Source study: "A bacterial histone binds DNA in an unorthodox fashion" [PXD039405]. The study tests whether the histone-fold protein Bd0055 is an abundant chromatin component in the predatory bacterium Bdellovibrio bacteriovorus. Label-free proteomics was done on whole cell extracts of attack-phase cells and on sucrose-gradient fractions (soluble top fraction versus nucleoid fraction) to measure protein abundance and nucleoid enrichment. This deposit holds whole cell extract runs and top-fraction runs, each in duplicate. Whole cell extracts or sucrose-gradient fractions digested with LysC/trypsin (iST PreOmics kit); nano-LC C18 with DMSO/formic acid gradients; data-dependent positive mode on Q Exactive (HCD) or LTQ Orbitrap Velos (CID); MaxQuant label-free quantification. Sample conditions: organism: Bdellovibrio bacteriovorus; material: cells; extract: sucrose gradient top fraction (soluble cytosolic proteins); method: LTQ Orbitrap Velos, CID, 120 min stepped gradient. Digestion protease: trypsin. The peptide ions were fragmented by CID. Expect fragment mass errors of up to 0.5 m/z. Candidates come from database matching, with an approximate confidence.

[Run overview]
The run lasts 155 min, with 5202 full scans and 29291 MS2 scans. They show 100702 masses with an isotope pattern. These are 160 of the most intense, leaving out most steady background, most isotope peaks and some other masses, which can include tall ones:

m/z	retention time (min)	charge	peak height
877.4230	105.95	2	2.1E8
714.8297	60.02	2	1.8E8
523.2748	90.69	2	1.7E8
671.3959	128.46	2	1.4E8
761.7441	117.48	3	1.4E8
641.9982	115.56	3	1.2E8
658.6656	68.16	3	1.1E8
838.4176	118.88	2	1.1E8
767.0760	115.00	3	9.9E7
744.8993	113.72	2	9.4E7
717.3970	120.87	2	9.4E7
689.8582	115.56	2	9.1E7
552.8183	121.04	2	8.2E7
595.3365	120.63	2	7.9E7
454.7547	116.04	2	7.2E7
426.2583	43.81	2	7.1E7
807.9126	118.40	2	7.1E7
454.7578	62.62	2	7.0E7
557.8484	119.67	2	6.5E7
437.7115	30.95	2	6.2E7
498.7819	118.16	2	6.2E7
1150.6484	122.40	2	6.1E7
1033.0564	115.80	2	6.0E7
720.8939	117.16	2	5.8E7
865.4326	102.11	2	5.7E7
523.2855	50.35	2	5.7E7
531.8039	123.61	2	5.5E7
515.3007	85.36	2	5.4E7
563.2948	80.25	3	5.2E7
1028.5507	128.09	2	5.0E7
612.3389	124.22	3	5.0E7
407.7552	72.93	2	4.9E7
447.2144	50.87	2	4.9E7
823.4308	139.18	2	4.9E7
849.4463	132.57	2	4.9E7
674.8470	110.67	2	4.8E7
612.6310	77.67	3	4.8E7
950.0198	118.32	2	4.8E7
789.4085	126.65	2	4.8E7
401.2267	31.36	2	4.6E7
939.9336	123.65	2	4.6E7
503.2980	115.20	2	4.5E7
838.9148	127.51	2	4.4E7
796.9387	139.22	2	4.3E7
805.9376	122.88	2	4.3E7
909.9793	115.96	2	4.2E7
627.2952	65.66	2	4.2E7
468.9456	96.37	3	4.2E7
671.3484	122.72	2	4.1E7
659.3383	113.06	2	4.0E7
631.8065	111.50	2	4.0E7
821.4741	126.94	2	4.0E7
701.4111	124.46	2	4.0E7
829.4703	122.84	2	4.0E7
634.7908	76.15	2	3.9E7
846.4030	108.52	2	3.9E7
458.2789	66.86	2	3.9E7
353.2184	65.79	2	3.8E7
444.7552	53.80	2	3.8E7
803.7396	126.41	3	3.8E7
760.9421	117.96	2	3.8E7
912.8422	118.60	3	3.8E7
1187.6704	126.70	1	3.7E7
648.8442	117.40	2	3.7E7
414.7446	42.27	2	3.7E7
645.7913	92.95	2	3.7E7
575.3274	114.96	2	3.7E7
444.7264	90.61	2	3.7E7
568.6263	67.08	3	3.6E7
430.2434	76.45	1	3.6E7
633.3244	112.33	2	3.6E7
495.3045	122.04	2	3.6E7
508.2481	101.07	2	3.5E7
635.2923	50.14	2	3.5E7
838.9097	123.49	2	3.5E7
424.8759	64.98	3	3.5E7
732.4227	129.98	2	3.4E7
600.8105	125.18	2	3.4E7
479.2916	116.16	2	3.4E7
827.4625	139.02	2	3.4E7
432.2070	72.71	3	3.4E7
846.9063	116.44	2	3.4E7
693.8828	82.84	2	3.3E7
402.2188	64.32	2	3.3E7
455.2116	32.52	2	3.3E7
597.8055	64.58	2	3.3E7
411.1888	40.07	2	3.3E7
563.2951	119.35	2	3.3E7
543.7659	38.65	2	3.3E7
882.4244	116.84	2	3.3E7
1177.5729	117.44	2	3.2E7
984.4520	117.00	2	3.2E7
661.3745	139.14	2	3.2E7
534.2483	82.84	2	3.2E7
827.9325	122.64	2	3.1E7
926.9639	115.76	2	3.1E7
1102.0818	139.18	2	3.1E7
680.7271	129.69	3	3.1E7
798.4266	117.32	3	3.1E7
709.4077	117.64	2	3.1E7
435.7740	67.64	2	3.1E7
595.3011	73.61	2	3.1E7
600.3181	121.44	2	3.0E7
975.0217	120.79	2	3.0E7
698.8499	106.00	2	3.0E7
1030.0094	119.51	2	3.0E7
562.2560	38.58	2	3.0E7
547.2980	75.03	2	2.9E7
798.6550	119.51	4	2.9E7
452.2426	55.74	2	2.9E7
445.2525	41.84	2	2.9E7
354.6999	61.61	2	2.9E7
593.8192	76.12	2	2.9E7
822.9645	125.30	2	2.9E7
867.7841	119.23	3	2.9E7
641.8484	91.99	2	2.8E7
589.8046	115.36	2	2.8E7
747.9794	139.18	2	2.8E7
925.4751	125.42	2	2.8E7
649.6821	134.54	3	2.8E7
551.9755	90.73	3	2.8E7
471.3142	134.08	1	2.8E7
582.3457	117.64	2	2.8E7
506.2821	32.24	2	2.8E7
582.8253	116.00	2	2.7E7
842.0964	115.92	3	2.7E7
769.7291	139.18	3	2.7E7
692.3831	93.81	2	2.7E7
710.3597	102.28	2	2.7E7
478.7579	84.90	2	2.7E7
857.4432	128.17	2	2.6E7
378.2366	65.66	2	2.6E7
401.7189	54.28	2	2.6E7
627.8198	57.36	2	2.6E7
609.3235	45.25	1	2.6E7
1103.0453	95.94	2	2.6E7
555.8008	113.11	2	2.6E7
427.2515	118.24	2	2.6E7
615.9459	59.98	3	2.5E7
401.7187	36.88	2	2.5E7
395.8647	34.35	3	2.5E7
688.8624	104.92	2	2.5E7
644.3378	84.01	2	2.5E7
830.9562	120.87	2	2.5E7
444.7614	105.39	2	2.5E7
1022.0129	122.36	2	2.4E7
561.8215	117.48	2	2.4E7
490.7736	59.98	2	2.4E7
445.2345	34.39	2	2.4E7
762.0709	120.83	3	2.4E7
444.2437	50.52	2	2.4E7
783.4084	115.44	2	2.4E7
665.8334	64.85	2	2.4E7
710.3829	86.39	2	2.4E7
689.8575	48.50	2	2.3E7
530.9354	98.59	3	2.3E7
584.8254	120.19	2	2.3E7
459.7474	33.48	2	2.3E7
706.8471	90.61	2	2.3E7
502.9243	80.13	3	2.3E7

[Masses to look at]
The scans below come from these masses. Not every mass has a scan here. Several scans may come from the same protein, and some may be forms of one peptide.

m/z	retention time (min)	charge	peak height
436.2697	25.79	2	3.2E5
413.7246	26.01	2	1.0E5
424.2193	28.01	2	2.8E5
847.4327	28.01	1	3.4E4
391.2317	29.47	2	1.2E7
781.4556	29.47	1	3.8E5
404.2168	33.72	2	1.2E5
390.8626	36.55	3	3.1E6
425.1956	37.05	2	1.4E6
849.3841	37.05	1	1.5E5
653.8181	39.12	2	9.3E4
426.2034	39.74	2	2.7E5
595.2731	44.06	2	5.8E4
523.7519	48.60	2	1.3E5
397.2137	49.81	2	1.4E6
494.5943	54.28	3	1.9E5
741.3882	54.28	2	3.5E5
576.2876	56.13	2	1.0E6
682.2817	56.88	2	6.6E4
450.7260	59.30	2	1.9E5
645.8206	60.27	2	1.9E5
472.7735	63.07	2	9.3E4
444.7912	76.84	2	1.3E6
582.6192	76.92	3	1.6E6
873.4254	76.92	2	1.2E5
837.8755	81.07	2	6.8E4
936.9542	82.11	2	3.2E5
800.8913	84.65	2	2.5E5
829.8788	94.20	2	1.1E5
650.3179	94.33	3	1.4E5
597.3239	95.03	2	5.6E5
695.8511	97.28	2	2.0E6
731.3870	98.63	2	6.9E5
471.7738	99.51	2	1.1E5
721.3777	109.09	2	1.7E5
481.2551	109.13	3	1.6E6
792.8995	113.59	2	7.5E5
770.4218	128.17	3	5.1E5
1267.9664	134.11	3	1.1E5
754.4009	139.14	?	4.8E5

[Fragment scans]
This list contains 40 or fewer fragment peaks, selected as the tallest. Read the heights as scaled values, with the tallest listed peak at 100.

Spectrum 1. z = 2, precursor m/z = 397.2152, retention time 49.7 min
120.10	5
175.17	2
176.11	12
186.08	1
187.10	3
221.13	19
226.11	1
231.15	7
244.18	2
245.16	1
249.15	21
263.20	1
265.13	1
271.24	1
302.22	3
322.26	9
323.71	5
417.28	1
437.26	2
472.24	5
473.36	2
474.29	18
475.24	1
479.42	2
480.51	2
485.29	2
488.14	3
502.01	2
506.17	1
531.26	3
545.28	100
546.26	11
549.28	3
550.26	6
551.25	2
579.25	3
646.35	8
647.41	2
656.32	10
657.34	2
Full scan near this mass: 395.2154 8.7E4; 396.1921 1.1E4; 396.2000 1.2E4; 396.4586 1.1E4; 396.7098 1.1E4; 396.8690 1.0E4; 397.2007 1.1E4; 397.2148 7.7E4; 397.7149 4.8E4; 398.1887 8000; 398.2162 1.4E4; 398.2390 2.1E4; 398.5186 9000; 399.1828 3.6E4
Peaks accounted for: 545.28: y5, 249.15: b2, 221.13: a2, 474.29: y4, 546.26: y5 iso1, 646.35: y6, 231.15: b2-H2O, 323.71: y6²⁺, 488.14: b5-H2O, 302.22: b3-H2O, 175.17: y1, 647.41: y6 iso1, 417.28: y3, 475.24: y4 iso1
Best match: FTAGEIR
Est. probability: 99%

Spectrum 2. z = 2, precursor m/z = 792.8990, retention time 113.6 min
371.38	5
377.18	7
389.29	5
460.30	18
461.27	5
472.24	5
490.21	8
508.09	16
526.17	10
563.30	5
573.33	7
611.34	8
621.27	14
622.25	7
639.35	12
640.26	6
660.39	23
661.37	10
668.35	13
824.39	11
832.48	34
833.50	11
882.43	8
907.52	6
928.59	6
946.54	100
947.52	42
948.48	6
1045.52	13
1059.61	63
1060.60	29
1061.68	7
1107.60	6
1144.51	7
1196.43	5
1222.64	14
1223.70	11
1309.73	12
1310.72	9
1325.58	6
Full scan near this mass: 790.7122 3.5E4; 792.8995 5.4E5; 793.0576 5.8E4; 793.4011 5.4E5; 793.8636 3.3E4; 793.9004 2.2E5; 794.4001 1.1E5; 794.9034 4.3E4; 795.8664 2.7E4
Peaks accounted for: 946.54: y9, 1059.61: y10, 947.52: y9 iso1, 832.48: y8, 1060.60: y10 iso1, 660.39: y6, 460.30: y4, 508.09: b5-H2O, 1222.64: y11, 621.27: b6-H2O, 639.35: b6, 1309.73: y12, 824.39: b8, 1223.70: y11 iso1, 833.50: y8 iso1, 661.37: y6 iso1, 526.17: b5, 1310.72: y12 iso1, 611.34: a6, 573.33: y5, 928.59: y9-H2O, 640.26: b6 iso1, 1107.60: b11-H2O, 1325.58: b13, 907.52: b9-H2O, 461.27: y4 iso1, 1196.43: b12, 371.38: y3-H2O, 389.29: y3
Best match: SGMSYINATSIAEIK
Est. probability: 99%

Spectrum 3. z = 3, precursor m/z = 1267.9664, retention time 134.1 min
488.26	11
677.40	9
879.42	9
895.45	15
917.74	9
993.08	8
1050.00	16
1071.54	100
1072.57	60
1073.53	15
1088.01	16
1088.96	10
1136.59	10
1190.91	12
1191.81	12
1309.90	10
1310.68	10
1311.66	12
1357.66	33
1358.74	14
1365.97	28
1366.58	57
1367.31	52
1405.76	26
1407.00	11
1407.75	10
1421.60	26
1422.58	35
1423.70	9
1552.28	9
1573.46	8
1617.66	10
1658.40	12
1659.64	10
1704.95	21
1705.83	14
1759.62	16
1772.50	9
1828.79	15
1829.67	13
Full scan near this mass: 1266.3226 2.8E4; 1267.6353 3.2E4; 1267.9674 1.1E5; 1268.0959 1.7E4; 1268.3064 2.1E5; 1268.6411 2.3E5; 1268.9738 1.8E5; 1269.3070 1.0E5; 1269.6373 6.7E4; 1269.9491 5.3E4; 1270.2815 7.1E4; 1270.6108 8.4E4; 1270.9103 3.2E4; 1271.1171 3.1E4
Peaks accounted for: 1071.54: y10, 1072.57: y10 iso1, 1366.58: b25²⁺, 1421.60: b14, 1405.76: b26-H2O²⁺, 1704.95: y15, 1050.00: b20²⁺, 895.45: b9-H2O, 1828.79: b34²⁺, 1705.83: y15 iso1, 1190.91: y21²⁺, 488.26: y4, 1617.66: y14, 993.08: b19²⁺
Best match: TALPM[+15.9949]IQAAHDAGQPYGFVISDWNMPGMQGIDLLK
Est. probability: 60%

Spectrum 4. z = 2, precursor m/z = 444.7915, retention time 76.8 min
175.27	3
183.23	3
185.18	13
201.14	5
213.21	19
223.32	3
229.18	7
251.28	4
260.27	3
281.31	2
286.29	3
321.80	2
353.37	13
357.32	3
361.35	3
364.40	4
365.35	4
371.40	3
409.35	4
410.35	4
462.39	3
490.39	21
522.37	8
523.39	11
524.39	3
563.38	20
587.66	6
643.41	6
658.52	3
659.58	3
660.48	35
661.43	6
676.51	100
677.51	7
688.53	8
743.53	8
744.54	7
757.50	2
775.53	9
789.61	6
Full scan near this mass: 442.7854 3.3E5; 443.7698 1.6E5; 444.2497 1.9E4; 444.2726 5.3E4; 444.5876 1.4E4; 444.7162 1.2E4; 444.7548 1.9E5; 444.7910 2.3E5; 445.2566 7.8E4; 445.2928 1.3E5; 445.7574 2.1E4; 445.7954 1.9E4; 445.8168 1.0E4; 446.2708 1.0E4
Peaks accounted for: 676.51: y6, 563.38: y5, 213.21: b2, 185.18: a2, 677.51: y6 iso1, 789.61: y7, 409.35: b4-H2O, 462.39: y4, 361.35: y3, 658.52: y6-H2O
Best match: VLITTLTK
Est. probability: 90%

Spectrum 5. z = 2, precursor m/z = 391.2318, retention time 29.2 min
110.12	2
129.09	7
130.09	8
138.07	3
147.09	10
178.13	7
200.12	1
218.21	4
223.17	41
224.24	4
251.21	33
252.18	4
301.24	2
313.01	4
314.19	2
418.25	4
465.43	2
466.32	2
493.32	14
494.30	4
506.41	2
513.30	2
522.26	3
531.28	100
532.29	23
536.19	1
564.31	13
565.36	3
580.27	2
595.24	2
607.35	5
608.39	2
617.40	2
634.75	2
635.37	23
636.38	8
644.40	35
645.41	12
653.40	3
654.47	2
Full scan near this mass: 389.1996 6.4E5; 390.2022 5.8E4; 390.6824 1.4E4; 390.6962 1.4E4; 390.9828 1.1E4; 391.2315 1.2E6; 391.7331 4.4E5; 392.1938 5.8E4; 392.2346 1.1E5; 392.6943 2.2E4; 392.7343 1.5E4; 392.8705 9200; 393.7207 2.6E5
Peaks accounted for: 531.28: y5, 223.17: a2, 644.40: y6, 251.21: b2, 532.29: y5 iso1, 635.37: b6, 493.32: b4, 564.31: b5, 645.41: y6 iso1, 147.09: y1, 130.09: y1-NH3, 636.38: b6 iso1, 129.09: y1-H2O, 607.35: a6, 418.25: y4, 218.21: y2, 494.30: b4 iso1, 565.36: b5 iso1, 617.40: b6-H2O, 513.30: y5-H2O
Best match: HILEAAK
Est. probability: 99%

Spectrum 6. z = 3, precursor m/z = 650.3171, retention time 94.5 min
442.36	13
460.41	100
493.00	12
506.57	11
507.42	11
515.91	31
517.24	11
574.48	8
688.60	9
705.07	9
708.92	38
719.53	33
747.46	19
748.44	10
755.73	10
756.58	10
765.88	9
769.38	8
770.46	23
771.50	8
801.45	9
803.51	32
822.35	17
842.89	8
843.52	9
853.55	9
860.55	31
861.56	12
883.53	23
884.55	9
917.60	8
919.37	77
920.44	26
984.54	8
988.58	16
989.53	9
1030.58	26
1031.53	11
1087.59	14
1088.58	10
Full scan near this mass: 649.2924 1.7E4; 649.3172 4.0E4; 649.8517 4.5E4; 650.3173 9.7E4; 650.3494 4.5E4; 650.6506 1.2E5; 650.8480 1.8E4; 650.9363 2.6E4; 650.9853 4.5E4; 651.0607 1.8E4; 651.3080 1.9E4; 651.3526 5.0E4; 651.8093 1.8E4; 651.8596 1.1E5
Peaks accounted for: 460.41: y7²⁺, 919.37: y7, 515.91: b9²⁺, 1030.58: b9, 920.44: y7 iso1, 770.46: b7, 883.53: b8, 822.35: y6, 442.36: b8²⁺, 1031.53: b9 iso1, 884.55: b8 iso1, 771.50: b7 iso1
Best match: VRGDNVEIFPPYEEER
Est. probability: 90%

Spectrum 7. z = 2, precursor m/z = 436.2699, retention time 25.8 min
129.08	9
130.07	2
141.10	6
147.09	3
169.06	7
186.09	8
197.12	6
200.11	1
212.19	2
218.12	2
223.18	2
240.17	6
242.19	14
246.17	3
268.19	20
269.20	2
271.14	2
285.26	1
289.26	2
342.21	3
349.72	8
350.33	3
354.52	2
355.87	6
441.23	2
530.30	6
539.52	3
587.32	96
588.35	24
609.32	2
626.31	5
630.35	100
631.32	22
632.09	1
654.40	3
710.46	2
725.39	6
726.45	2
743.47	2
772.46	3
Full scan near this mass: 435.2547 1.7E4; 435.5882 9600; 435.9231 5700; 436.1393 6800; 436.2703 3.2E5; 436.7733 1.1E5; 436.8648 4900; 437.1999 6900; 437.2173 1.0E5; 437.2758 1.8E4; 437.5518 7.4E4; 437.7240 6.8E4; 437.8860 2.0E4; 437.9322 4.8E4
Peaks accounted for: 129.08: y1-H2O, 725.39: b7, 626.31: b6, 246.17: y2, 147.09: y1, 342.21: y3-H2O, 743.47: y7, 609.32: b6-NH3
Best match: KNIGVNVK
Est. probability: 35%
Alternative assignments: QLVDLGVK, 10%; KPKQSGVK, 10%
More than one peptide fits the precursor and some of the fragments.

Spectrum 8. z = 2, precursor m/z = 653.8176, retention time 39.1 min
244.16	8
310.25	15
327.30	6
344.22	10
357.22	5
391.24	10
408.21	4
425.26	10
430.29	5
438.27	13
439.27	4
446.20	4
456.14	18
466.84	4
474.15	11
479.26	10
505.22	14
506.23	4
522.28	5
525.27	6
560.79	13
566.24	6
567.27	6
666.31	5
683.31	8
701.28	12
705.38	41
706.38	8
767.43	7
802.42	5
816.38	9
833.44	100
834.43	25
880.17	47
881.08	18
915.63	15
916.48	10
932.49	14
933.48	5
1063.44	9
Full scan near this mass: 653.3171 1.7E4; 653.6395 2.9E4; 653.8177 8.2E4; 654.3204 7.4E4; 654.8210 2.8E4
Peaks accounted for: 833.44: y7, 705.38: y6, 834.43: y7 iso1, 456.14: b5-H2O, 932.49: y8, 505.22: y4, 560.79: y10²⁺, 701.28: b7, 474.15: b5, 344.22: y6-H2O²⁺, 391.24: y3, 916.48: b9, 1063.44: b10, 816.38: y7-NH3, 706.38: y6 iso1, 244.16: y2, 683.31: b7-H2O, 357.22: b4-H2O, 933.48: y8 iso1, 802.42: b8, 466.84: y8²⁺, 506.23: y4 iso1, 446.20: a5, 408.21: y7-H2O²⁺
Best match: GESTVQVTNM[+15.9949]PK
Est. probability: 99%

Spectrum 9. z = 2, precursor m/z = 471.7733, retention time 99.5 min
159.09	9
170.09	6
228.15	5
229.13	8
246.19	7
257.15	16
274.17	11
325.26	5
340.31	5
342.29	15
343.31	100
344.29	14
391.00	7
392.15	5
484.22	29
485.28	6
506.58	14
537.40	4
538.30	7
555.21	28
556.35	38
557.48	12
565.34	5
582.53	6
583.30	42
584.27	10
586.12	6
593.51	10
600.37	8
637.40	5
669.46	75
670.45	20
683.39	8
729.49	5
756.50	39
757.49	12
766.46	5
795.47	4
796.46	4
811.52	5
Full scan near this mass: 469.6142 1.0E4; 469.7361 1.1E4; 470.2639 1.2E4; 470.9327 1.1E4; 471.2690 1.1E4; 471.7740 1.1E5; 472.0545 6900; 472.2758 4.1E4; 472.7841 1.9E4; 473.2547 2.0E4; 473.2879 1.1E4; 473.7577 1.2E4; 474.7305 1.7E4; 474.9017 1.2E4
Peaks accounted for: 343.31: y3, 669.46: y6, 583.30: b5-NH3, 756.50: y7, 556.35: y5, 484.22: b4-NH3, 670.45: y6 iso1, 257.15: b2-NH3, 557.48: y5 iso1, 757.49: y7 iso1, 274.17: b2, 584.27: b5-NH3 iso1, 229.13: y2-NH3, 600.37: b5, 485.28: b4-NH3 iso1, 325.26: y3-H2O, 228.15: y2-H2O, 796.46: b7
Best match: WSLNVPVK
Est. probability: 98%

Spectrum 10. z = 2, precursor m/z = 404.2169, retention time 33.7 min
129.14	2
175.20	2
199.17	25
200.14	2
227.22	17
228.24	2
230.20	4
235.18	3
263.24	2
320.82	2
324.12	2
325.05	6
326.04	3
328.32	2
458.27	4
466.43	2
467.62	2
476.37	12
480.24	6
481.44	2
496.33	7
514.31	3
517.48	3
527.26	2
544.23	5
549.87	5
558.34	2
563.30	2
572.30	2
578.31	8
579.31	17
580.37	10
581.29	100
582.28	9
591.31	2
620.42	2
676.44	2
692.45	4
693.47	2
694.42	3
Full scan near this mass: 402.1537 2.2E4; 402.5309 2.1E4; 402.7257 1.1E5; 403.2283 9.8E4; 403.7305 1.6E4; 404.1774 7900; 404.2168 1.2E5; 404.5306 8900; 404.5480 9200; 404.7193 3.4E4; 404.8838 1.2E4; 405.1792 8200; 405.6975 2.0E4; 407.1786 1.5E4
Peaks accounted for: 581.29: y5, 199.17: a2, 227.22: b2, 582.28: y5 iso1, 496.33: b5-H2O, 480.24: y4, 514.31: b5, 694.42: y6, 129.14: y1-H2O, 563.30: y5-H2O
Best match: LITADM[+15.9949]K
Est. probability: 98%

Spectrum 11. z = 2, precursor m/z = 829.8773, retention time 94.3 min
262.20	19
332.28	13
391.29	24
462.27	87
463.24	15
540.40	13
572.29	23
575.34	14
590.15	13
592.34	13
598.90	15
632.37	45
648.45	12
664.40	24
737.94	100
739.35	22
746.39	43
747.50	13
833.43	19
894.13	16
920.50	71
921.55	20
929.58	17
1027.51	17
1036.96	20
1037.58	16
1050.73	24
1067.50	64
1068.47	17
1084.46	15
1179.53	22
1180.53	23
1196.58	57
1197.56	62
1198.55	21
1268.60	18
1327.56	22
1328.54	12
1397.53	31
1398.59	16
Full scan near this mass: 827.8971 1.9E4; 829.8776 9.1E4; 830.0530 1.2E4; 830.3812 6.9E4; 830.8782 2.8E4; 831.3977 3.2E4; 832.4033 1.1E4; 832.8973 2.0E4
Peaks accounted for: 737.94: y13²⁺, 462.27: y4, 920.50: y9, 1067.50: y10, 1197.56: b11, 1196.58: y11, 632.37: y6, 746.39: y7, 1397.53: b13, 664.40: y12²⁺, 391.29: y3, 1180.53: b11-NH3, 1179.53: b11-H2O or y11-NH3, 1327.56: y12, 739.35: b6, 1198.55: b11 iso1, 921.55: y9 iso1, 833.43: y8, 262.20: y2, 1268.60: b12, 1027.51: b9, 1068.47: y10 iso1, 1398.59: b13 iso1, 1084.46: b10, 463.24: b4, 598.90: y11²⁺, 575.34: y5, 747.50: y7 iso1, 592.34: b5, 332.28: b3, 1328.54: y12 iso1
Best match: ALFMEM[+15.9949]SSNGIAESR
Est. probability: 99%

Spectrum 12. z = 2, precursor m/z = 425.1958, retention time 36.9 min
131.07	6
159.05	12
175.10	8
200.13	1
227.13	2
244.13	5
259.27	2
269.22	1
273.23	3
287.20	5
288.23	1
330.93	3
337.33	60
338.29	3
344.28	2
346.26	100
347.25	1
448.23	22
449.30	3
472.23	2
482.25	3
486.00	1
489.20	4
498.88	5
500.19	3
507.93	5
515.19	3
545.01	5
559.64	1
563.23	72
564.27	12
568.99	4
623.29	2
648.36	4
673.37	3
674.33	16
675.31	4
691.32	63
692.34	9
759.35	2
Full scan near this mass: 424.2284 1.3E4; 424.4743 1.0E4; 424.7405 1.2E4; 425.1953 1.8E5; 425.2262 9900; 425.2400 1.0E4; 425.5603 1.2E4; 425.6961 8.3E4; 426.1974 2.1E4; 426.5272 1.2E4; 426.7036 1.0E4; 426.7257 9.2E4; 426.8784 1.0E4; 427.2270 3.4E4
Peaks accounted for: 346.26: y5²⁺, 563.23: y4, 691.32: y5, 337.33: y5-H2O²⁺, 448.23: y3, 674.33: y5-NH3, 564.27: y4 iso1, 692.34: y5 iso1, 175.10: y1, 131.07: a2, 287.20: b3, 489.20: b5, 675.31: b6, 673.37: y5-H2O, 449.30: y3 iso1, 259.27: a3
Best match: SAQDSWR
Est. probability: 99%

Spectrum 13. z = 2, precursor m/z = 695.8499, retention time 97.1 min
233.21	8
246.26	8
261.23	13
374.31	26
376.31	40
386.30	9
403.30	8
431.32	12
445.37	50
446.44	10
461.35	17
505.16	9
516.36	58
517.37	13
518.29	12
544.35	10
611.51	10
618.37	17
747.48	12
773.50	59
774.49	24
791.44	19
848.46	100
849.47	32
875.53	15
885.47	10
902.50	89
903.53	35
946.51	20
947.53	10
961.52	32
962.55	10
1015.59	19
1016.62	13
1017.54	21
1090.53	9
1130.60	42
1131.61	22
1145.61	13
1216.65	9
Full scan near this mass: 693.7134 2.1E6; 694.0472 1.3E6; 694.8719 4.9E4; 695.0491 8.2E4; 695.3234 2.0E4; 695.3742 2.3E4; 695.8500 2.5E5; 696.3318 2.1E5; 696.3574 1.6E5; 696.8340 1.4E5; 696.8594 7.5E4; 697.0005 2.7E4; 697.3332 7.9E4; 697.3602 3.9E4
Peaks accounted for: 902.50: y8, 773.50: y7, 516.36: y5, 445.37: y4, 1130.60: y10, 376.31: b3, 903.53: y8 iso1, 374.31: y3, 774.49: y7 iso1, 1131.61: y10 iso1, 1017.54: b9, 946.51: b8, 1015.59: y9, 461.35: a4, 618.37: b5, 875.53: b7, 1016.62: y9 iso1, 1145.61: b10, 261.23: b2, 517.37: y5 iso1, 747.48: b6, 947.53: b8 iso1, 446.44: y4 iso1, 885.47: y8-NH3, 1216.65: b11, 246.26: y2, 233.21: a2
Best match: FLDIEEQAAQAR
Est. probability: 99%

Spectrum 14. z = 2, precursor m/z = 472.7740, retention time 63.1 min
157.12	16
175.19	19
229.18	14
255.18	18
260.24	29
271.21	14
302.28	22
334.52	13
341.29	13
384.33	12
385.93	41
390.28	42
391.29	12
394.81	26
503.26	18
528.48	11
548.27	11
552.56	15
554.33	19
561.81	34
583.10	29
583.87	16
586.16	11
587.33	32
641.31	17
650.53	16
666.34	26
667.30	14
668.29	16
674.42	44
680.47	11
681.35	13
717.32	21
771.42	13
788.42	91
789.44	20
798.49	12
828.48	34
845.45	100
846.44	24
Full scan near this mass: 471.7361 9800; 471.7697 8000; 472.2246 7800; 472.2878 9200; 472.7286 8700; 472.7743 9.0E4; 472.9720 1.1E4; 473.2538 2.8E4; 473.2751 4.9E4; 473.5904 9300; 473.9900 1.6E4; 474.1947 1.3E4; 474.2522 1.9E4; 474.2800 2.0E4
Peaks accounted for: 845.45: y8, 788.42: y7, 674.42: y6, 828.48: y8-NH3, 587.33: y5, 260.24: y2, 394.81: y7²⁺, 846.44: y8 iso1, 789.44: y7 iso1, 668.29: b7-NH3, 157.12: b2, 271.21: b3, 341.29: y3-H2O, 771.42: y7-NH3, 798.49: b8, 586.16: b6
Best match: VGNSDLVLK
Est. probability: 99%

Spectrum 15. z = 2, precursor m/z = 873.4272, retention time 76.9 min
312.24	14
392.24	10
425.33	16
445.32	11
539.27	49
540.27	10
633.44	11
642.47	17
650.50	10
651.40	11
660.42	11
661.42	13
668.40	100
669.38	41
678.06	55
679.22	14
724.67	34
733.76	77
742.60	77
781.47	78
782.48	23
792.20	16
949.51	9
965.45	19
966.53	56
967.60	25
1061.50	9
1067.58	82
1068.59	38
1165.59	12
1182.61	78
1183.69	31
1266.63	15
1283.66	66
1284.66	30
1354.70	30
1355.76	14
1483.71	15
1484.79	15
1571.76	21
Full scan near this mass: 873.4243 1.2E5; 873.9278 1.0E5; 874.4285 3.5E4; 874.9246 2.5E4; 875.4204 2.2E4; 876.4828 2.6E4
Peaks accounted for: 668.40: y5, 1067.58: y9, 781.47: y6, 1182.61: y10, 742.60: y13²⁺, 1283.66: y11, 966.53: y8, 678.06: y12²⁺, 539.27: y4, 669.38: y5 iso1, 1068.59: y9 iso1, 1183.69: y10 iso1, 1284.66: y11 iso1, 1354.70: y12, 967.60: y8 iso1, 782.48: y6 iso1, 1571.76: b14, 965.45: b9, 642.47: y11²⁺, 425.33: y3, 792.20: y14²⁺, 1484.79: y13 iso1, 1483.71: y13, 1266.63: y11-NH3, 1355.76: y12 iso1, 312.24: y2, 661.42: b6-H2O, 1165.59: y10-NH3, 651.40: a6 or y5-NH3, 445.32: b4-H2O, 633.44: y11-H2O²⁺, 392.24: b3, 540.27: y4 iso1, 949.51: y8-NH3, 1061.50: b10-NH3
Best match: YVEATDTNAIENLHR
Est. probability: 99%

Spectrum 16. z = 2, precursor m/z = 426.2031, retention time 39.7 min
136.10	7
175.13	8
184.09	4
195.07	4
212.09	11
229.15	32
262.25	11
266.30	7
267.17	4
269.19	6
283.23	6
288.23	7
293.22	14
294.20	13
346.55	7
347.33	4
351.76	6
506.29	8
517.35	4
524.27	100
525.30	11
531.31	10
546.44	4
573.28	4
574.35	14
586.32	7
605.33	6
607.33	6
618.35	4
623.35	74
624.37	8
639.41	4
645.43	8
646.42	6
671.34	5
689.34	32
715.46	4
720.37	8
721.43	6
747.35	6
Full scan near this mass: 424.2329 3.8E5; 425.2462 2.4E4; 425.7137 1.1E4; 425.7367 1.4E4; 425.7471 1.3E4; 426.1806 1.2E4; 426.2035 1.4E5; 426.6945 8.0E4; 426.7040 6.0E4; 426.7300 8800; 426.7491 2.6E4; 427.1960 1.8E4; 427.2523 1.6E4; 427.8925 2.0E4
Peaks accounted for: 524.27: y4, 623.35: y5, 229.15: b2, 262.25: y2, 212.09: b2-NH3, 525.30: y4 iso1, 624.37: y5 iso1, 175.13: y1, 720.37: y6-NH3, 506.29: y4-H2O, 605.33: y5-H2O, 573.28: b5-NH3
Best match: NNVDFSR
Est. probability: 95%

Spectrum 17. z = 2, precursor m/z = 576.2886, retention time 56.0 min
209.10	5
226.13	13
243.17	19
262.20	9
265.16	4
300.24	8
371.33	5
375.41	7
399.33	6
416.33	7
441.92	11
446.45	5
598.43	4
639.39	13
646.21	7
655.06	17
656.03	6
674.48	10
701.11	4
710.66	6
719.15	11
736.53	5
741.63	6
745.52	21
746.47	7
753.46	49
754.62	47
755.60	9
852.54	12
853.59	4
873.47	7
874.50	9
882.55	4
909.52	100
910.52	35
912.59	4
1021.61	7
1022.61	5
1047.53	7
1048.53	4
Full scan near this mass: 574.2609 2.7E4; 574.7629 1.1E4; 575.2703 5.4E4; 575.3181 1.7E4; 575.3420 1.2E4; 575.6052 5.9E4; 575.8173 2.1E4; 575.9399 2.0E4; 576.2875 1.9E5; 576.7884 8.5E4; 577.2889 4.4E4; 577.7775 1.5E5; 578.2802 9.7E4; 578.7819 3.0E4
Peaks accounted for: 909.52: y8, 753.46: y6, 910.52: y8 iso1, 243.17: b2, 639.39: y5, 226.13: b2-NH3, 852.54: y7, 262.20: y2, 300.24: b3, 375.41: y3, 873.47: b8-NH3, 399.33: b4, 736.53: y6-NH3, 371.33: a4, 853.59: y7 iso1
Best match: NQGVNYTLDK
Est. probability: 99%

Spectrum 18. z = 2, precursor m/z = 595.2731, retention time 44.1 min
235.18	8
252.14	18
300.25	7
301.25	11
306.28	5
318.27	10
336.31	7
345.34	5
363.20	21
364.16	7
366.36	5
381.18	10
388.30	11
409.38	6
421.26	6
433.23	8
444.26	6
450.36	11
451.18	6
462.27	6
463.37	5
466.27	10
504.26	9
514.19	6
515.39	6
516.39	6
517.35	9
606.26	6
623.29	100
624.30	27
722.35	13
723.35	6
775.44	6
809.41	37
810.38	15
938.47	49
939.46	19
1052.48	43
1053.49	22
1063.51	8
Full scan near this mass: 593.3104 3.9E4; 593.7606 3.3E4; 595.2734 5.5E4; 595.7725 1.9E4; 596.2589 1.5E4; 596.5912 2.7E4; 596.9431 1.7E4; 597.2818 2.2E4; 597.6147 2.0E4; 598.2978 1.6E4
Peaks accounted for: 623.29: y5, 938.47: y8, 1052.48: y9, 809.41: y7, 624.30: y5 iso1, 1053.49: y9 iso1, 363.20: b3-H2O, 939.46: y8 iso1, 252.14: b2, 810.38: y7 iso1, 722.35: y6, 381.18: b3, 235.18: b2-NH3, 606.26: y5-NH3, 723.35: y6 iso1, 306.28: y2
Best match: HNESVPGYMR
Est. probability: 99%

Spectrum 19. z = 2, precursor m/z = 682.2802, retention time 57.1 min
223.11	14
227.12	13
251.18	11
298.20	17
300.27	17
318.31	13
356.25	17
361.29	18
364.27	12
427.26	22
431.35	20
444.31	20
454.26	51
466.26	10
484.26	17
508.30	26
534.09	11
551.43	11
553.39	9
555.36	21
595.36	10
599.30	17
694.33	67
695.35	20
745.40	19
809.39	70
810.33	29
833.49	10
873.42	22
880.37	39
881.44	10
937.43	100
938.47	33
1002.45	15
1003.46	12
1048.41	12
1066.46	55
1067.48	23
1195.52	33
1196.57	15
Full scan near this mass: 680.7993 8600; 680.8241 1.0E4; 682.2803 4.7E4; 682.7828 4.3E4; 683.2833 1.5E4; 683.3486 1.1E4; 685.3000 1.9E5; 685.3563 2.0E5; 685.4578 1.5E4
Peaks accounted for: 937.43: y8, 809.39: y6, 694.33: y5, 1066.46: y9, 880.37: y7, 1195.52: y10, 938.47: y8 iso1, 810.33: y6 iso1, 508.30: y3, 1067.48: y9 iso1, 427.26: b4, 555.36: b6, 695.35: y5 iso1, 361.29: y2, 298.20: b3, 484.26: b5, 1196.57: y10 iso1, 1003.46: b10, 881.44: y7 iso1, 466.26: b5-H2O
Best match: APEEGADGEM[+15.9949]WR
Est. probability: 99%

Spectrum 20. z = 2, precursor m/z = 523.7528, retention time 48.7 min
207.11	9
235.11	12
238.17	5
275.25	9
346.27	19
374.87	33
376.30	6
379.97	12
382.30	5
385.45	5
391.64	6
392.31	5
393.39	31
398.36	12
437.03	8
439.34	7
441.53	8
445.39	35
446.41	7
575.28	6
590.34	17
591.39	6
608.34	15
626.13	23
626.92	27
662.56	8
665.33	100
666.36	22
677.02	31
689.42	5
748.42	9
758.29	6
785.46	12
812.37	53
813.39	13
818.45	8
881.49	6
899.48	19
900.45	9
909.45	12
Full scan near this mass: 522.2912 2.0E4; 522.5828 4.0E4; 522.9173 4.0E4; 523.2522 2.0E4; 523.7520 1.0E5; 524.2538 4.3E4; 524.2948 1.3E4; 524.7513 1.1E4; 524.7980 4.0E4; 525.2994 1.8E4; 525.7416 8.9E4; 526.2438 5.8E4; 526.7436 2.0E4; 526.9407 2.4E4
Peaks accounted for: 665.33: y7, 812.37: y8, 445.39: y5, 666.36: y7 iso1, 899.48: y9, 346.27: y4, 590.34: y6-H2O, 608.34: y6, 813.39: y8 iso1, 235.11: b2, 207.11: a2, 275.25: y3, 900.45: b9, 446.41: y5 iso1, 439.34: b4, 881.49: y9-H2O, 382.30: b3
Best match: FSM[+15.9949]GYVAGAK
Est. probability: 99%

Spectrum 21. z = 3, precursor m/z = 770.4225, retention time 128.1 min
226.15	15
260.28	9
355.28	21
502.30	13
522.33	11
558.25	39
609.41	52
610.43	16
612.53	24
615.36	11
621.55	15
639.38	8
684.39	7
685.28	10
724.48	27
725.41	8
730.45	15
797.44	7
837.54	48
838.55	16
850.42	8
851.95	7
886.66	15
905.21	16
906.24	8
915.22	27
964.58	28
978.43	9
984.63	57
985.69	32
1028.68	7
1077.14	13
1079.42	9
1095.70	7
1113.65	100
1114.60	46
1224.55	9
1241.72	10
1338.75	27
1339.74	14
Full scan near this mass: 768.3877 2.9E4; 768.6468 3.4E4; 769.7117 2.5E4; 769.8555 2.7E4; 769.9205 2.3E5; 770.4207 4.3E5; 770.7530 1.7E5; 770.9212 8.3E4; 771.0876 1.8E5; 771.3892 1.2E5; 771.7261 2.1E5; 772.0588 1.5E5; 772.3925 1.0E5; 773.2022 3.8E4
Peaks accounted for: no ion series assigned
Best match: no confident match

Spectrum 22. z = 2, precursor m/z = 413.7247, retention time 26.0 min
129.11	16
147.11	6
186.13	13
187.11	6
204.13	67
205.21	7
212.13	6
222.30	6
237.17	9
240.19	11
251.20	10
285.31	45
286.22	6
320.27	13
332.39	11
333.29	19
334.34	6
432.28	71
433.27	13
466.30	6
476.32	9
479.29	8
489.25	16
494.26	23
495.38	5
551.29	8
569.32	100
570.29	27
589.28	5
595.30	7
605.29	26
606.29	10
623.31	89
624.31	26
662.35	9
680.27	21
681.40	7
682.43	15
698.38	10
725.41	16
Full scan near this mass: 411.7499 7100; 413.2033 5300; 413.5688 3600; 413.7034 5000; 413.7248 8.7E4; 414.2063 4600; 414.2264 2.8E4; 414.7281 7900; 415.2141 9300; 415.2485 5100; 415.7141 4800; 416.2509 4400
Peaks accounted for: 569.32: y5, 623.31: b6, 432.28: y4, 204.13: y2, 285.31: y5²⁺, 570.29: y5 iso1, 605.29: b6-H2O, 624.31: b6 iso1, 494.26: b5, 680.27: b7, 333.29: y3, 129.11: y1-H2O, 682.43: y6, 433.27: y4 iso1, 186.13: y2-H2O, 240.19: b3-H2O, 606.29: b6-H2O iso1, 476.32: b5-H2O, 662.35: b7-H2O, 551.29: y5-H2O, 595.30: a6, 681.40: b7 iso1, 466.30: a5, 147.11: y1, 495.38: b5 iso1
Best match: GSLHVEGK
Est. probability: 99%

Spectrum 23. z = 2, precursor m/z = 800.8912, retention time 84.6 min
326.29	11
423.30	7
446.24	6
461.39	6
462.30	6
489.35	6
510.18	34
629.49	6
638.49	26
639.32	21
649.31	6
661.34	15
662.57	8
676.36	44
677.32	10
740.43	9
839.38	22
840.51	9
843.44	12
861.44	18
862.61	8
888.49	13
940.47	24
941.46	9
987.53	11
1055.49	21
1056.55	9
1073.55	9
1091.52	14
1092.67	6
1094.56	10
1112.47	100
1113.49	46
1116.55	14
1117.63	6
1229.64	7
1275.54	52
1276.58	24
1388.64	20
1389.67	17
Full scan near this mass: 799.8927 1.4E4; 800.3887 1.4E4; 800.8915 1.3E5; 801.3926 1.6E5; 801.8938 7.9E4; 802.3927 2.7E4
Peaks accounted for: 1112.47: y10, 1275.54: y11, 1113.49: y10 iso1, 510.18: y4, 638.49: y11²⁺, 940.47: y8, 1276.58: y11 iso1, 839.38: y7, 1055.49: y9, 1388.64: y12, 861.44: b8, 1389.67: y12 iso1, 661.34: b6, 1091.52: b10, 843.44: b8-H2O, 326.29: b3, 1094.56: y10-H2O, 1056.55: y9 iso1, 941.46: y8 iso1, 840.51: y7 iso1, 740.43: y6, 1073.55: b10-H2O, 862.61: b8 iso1, 423.30: y3, 461.39: a4, 629.49: y11-H2O²⁺, 489.35: b4, 1092.67: b10 iso1
Best match: VILYGDTVTESM[+15.9949]EK
Est. probability: 99%

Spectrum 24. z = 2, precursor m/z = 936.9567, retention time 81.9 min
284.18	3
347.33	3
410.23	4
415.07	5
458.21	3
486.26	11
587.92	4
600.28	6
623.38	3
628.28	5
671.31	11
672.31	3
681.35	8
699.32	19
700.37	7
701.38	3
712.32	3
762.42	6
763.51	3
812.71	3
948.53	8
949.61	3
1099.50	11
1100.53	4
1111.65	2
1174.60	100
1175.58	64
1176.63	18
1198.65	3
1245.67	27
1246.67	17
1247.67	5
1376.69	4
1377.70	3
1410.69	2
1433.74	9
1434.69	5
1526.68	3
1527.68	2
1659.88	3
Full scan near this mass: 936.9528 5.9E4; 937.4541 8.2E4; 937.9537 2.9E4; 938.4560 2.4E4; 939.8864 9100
Peaks accounted for: 1174.60: y11, 1175.58: y11 iso1, 1245.67: y12, 699.32: b8, 1246.67: y12 iso1, 671.31: a8, 1433.74: y14, 681.35: b8-H2O, 948.53: y9, 700.37: b8 iso1, 762.42: y7, 600.28: a7, 628.28: b7, 1434.69: y14 iso1, 587.92: y11²⁺, 1376.69: y13, 763.51: y7 iso1, 347.33: y3, 949.61: y9 iso1, 1198.65: b13, 623.38: y12²⁺, 1659.88: y16, 1377.70: y13 iso1, 1526.68: b16, 1111.65: b12, 1410.69: b15-NH3, 1527.68: b16 iso1
Best match: GGVPEGMAPEGESTQVTVK
Est. probability: 99%

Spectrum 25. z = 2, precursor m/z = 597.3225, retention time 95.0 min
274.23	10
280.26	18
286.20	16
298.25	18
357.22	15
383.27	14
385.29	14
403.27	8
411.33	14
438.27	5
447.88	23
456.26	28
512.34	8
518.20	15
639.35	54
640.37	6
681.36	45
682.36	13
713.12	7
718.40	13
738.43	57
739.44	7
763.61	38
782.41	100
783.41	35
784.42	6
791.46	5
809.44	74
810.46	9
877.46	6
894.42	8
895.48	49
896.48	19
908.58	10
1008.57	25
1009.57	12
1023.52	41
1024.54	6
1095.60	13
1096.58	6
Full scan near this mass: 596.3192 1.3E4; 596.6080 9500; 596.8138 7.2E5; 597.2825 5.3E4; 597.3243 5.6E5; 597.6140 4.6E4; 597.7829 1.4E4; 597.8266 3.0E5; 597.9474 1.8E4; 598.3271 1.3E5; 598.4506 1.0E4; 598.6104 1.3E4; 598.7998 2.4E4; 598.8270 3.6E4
Peaks accounted for: 809.44: y7, 738.43: y6, 639.35: y5, 1023.52: y9, 456.26: b5, 286.20: b3, 357.22: a4, 385.29: b4, 718.40: b7, 908.58: y8, 810.46: y7 iso1, 512.34: y9²⁺, 739.44: y6 iso1, 1024.54: y9 iso1, 640.37: y5 iso1, 438.27: b5-H2O, 791.46: y7-H2O
Best match: AVDVAVYDTIK
Est. probability: 99%

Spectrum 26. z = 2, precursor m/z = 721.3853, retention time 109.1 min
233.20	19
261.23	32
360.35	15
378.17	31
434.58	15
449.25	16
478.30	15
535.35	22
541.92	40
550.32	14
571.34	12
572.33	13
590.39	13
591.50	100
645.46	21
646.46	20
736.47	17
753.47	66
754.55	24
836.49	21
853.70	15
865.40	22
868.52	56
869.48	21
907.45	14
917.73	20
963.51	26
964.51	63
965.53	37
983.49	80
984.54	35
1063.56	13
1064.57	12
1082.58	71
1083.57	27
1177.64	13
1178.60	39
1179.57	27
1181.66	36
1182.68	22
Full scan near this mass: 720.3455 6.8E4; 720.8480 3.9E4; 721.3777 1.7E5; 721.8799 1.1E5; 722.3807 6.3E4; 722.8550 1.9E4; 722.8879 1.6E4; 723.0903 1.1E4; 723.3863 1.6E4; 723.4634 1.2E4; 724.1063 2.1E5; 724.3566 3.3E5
Peaks accounted for: 591.50: y10²⁺, 983.49: y8, 1082.58: y9, 753.47: y6, 868.52: y7, 541.92: y9²⁺, 1181.66: y10, 984.54: y8 iso1, 261.23: b2, 1083.57: y9 iso1, 754.55: y6 iso1, 1182.68: y10 iso1, 535.35: y4, 836.49: b7, 869.48: y7 iso1, 233.20: a2, 736.47: y6-NH3, 360.35: b3, 907.45: b8
Best match: FLVVDDFATMRK
Est. probability: 90%

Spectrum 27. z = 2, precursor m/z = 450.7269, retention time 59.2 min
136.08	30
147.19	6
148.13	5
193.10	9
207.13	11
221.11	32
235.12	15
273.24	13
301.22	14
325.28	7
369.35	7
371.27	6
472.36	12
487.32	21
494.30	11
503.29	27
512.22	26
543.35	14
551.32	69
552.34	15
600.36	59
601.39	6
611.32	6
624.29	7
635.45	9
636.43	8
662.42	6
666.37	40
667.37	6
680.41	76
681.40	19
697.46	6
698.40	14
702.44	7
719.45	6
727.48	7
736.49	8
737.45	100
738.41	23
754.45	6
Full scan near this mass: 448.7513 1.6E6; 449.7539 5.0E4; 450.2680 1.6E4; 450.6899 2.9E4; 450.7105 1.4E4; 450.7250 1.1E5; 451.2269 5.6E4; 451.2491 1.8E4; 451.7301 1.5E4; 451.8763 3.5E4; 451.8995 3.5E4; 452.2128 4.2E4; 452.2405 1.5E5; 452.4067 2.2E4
Peaks accounted for: 737.45: y7, 680.41: y6, 551.32: y5, 221.11: b2, 738.41: y7 iso1, 681.40: y6 iso1, 552.34: y5 iso1, 494.30: y4, 193.10: a2, 736.49: b7-H2O, 369.35: y7²⁺, 754.45: b7, 147.19: y1, 719.45: y7-H2O, 662.42: y6-H2O
Best match: YGEGYALK
Est. probability: 99%

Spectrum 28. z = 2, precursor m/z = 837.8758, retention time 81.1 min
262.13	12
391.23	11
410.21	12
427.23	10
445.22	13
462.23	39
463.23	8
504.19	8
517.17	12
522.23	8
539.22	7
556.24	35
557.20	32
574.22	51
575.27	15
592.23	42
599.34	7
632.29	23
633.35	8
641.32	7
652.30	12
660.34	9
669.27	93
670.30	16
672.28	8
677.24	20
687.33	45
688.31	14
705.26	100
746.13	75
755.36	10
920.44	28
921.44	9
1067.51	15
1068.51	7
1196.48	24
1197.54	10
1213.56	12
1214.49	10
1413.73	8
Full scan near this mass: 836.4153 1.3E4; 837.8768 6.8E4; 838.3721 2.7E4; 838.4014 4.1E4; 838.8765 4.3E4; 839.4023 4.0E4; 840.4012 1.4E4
Relative to scan 11, this peptide measures about 16.00 Da heavier. Recurring here: that scan's y2, y3, y4, y5, y6, y9, y10 and y11. Moved by the same mass, divided by the ion's charge: scan 11's b6 to 755.36, b11 to 1213.56, b13 to 1413.73, y12²⁺ to 672.28.
Peaks accounted for: 746.13: y13²⁺ or y7, 462.23: y4, 920.44: y9, 1196.48: y11, 632.29: y6, 1067.51: y10, 575.27: y5, 445.22: y4-NH3, 262.13: y2, 1213.56: b11, 391.23: y3, 755.36: b6, 1197.54: y11 iso1, 1214.49: b11 iso1, 921.44: y9 iso1, 1413.73: b13, 672.28: y12²⁺, 633.35: y6 iso1, 463.23: y4 iso1, 522.23: b9²⁺, 1068.51: y10 iso1
Best match: ALFM[+15.9949]EM[+15.9949]SSNGIAESR
Est. probability: 99%

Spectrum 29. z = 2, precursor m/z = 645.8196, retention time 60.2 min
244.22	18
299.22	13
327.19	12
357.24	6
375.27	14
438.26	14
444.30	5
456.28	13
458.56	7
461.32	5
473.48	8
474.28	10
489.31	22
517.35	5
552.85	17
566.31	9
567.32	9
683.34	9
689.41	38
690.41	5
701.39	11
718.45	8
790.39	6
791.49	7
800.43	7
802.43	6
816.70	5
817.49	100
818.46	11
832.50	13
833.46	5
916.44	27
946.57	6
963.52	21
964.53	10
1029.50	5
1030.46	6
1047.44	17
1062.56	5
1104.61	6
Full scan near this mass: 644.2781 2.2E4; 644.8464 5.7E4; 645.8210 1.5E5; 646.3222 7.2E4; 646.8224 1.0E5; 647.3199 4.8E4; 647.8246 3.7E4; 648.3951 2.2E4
Compared with scan 8, this peptide measures about 16.00 Da lighter. Recurring here: scan 8's b5, b7, b8 and y2. Moved by the same mass, divided by the ion's charge: scan 8's b10 to 1047.44, y4 to 489.31, y6 to 689.41, y7 to 817.49, y10²⁺ to 552.85.
Peaks accounted for: 817.49: y7, 689.41: y6, 916.44: b9 or y8, 489.31: y4, 244.22: y2, 1047.44: b10, 552.85: y10²⁺, 375.27: y3 or b4, 456.28: b5-H2O, 818.46: y7 iso1, 701.39: b7, 474.28: b5, 683.34: b7-H2O, 800.43: y7-NH3, 1104.61: y10, 1030.46: b10-NH3, 802.43: b8, 690.41: y6 iso1, 1029.50: b10-H2O
Best match: GESTVQVTNMPK
Est. probability: 99%

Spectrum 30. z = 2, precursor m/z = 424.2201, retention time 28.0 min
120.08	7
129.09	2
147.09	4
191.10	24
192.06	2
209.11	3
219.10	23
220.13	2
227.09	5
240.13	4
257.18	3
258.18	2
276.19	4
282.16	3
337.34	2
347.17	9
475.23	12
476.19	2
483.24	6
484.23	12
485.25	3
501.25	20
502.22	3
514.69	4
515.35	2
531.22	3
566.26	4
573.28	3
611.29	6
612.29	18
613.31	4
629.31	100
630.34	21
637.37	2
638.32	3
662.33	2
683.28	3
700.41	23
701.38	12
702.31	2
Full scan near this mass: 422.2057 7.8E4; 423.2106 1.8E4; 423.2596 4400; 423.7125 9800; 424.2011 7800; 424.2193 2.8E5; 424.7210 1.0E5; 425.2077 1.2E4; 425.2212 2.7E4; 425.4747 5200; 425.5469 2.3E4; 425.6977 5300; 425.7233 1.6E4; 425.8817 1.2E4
Peaks accounted for: 629.31: y5, 191.10: a2, 219.10: b2, 700.41: y6, 630.34: y5 iso1, 501.25: y4, 612.29: y5-NH3, 484.23: y4-NH3, 475.23: b4, 347.17: b3, 611.29: y5-H2O, 483.24: y4-H2O, 276.19: y2, 147.09: y1, 613.31: y5-NH3 iso1, 502.22: y4 iso1, 485.25: y4-NH3 iso1, 476.19: b4 iso1, 129.09: y1-H2O
Best match: FAQQPEK
Est. probability: 99%

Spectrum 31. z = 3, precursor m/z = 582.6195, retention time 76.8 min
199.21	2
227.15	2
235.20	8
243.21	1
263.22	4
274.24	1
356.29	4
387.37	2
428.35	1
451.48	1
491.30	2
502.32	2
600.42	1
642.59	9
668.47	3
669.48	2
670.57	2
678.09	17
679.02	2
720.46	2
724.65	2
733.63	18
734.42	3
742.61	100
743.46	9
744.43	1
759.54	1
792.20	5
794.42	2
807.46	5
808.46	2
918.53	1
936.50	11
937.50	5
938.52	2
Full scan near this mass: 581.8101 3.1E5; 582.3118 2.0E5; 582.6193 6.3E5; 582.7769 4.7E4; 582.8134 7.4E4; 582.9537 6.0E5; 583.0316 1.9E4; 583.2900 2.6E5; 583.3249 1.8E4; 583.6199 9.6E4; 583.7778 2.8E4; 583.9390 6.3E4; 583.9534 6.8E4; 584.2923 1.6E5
The same neutral mass as scan 15, at another charge and at about the same time. Recurring here: that scan's y5, y11²⁺, y12²⁺, y13²⁺ and y14²⁺.
Peaks accounted for: 742.61: y13²⁺, 733.63: y13-H2O²⁺, 678.09: y12²⁺, 642.59: y11²⁺, 235.20: a2, 792.20: y14²⁺, 263.22: b2, 668.47: y5
Best match: YVEATDTNAIENLHR
Est. probability: 90%

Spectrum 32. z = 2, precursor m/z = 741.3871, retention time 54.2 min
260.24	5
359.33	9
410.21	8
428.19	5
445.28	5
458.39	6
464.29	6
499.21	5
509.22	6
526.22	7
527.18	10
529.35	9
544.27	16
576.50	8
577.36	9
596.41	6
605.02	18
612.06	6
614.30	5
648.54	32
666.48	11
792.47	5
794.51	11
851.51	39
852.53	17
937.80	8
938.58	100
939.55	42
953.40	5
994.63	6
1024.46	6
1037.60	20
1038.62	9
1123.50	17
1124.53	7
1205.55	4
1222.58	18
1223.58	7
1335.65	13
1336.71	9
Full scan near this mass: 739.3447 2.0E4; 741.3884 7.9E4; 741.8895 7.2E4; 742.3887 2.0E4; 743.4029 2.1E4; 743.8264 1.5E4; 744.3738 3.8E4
Peaks accounted for: 938.58: y10, 939.55: y10 iso1, 851.51: y9, 648.54: y14²⁺, 1037.60: y11, 1222.58: b14, 605.02: y13²⁺, 852.53: y9 iso1, 1123.50: b13, 544.27: b6, 1335.65: b15, 666.48: y6, 794.51: y8, 527.18: b6-NH3, 1038.62: y11 iso1, 529.35: y5, 1336.71: b15 iso1, 359.33: y3, 576.50: y12²⁺, 1223.58: b14 iso1, 526.22: b6-H2O, 1124.53: b13 iso1, 458.39: y4, 1024.46: b12, 953.40: b11, 428.19: b5-NH3, 260.24: y2, 614.30: b7-NH3, 445.28: b5, 1205.55: b14-NH3
Best match: DASGNVSGAGHAVVIK
Est. probability: 99%

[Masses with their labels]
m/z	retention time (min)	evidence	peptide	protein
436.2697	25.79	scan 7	KNIGVNVK (only a guess)	-
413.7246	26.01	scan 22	GSLHVEGK	FecR protein domain-containing protein (Q6MHZ2)
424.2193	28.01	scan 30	FAQQPEK	uvrB
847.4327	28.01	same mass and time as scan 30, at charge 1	FAQQPEK	uvrB
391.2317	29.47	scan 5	HILEAAK	cheY
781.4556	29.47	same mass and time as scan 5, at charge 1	HILEAAK	cheY
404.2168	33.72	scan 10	LITADM[+15.9949]K	rbsB
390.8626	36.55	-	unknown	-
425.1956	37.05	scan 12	SAQDSWR	Guanosine monophosphate reductase (A0A1Z3N8V4)
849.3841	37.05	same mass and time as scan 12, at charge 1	SAQDSWR	Guanosine monophosphate reductase (A0A1Z3N8V4)
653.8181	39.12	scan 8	GESTVQVTNM[+15.9949]PK	Peptidase C1A papain C-terminal domain-containing protein (Q6MRJ5)
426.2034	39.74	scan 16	NNVDFSR	uvrB
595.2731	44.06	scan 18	HNESVPGYMR	FecR protein domain-containing protein (Q6MHZ2)
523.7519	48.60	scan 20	FSM[+15.9949]GYVAGAK	rbsB
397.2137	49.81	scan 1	FTAGEIR	rbsB
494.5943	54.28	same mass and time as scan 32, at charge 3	DASGNVSGAGHAVVIK	Peptidase C1A papain C-terminal domain-containing protein (Q6MRJ5)
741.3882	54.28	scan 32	DASGNVSGAGHAVVIK	Peptidase C1A papain C-terminal domain-containing protein (Q6MRJ5)
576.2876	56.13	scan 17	NQGVNYTLDK	rbsB
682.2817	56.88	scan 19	APEEGADGEM[+15.9949]WR	Peptidase C1A papain C-terminal domain-containing protein (Q6MRJ5)
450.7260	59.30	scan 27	YGEGYALK	Peptidase C1A papain C-terminal domain-containing protein (Q6MRJ5)
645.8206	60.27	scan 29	GESTVQVTNMPK	Peptidase C1A papain C-terminal domain-containing protein (Q6MRJ5)
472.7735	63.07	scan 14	VGNSDLVLK	FecR protein domain-containing protein (Q6MHZ2)
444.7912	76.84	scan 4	VLITTLTK	uvrB
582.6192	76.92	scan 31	YVEATDTNAIENLHR	rbsB
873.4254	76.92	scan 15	YVEATDTNAIENLHR	rbsB
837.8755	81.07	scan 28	ALFM[+15.9949]EM[+15.9949]SSNGIAESR	Guanosine monophosphate reductase (A0A1Z3N8V4)
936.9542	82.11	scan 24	GGVPEGMAPEGESTQVTVK	Guanosine monophosphate reductase (A0A1Z3N8V4)
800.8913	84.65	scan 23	VILYGDTVTESM[+15.9949]EK	uvrB
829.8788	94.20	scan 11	ALFMEM[+15.9949]SSNGIAESR	Guanosine monophosphate reductase (A0A1Z3N8V4)
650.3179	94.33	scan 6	VRGDNVEIFPPYEEER	uvrB
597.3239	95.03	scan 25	AVDVAVYDTIK	rbsB
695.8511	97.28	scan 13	FLDIEEQAAQAR	Guanosine monophosphate reductase (A0A1Z3N8V4)
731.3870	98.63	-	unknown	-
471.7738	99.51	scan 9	WSLNVPVK	FecR protein domain-containing protein (Q6MHZ2)
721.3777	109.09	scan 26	FLVVDDFATMRK	cheY
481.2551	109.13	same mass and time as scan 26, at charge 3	FLVVDDFATMRK	cheY
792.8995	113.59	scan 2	SGMSYINATSIAEIK	Guanosine monophosphate reductase (A0A1Z3N8V4)
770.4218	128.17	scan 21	unknown	-
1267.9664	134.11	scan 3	TALPM[+15.9949]IQAAHDAGQPYGFVISDWNMPGMQGIDLLK (uncertain)	cheY, if the peptide is right
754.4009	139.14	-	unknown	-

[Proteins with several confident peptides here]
- Scans 1, 10, 15, 17, 20, 25 and 31: 6 peptides of ABC-type transport system substrate-binding protein (rbsB, Q6MQM0). These scans cover residues 73-87, 173-182, 267-277, 284-290, 295-304 and 309-315 of its 339 residues.
- Scans 2, 11, 12, 13, 24 and 28: 5 peptides of Guanosine monophosphate reductase (B9G79_10140, A0A1Z3N8V4). These scans cover residues 79-90, 268-293, 309-323 and 326-340 of its 346 residues.
- Scans 4, 6, 16, 23 and 30: 5 peptides of UvrABC system protein B (uvrB, Q6MKS1). These scans cover residues 242-248, 253-268, 507-514, 608-621 and 680-686 of its 745 residues.
- Scans 5 and 26: 2 peptides of Chemotaxis protein CheY (cheY, Q6MM23). These scans cover residues 21-32 and 112-118 of its 154 residues. Scan 3 may belong here too.
- Scans 8, 19, 27, 29 and 32: 4 peptides of Peptidase C1A papain C-terminal domain-containing protein (Bd0084, Q6MRJ5). These scans cover residues 31-50, 102-113 and 300-315 of its 373 residues.
- Scans 9, 14, 18 and 22: 4 peptides of FecR protein domain-containing protein (Bd3392, Q6MHZ2). These scans cover residues 117-124, 134-142, 359-366 and 496-505 of its 727 residues.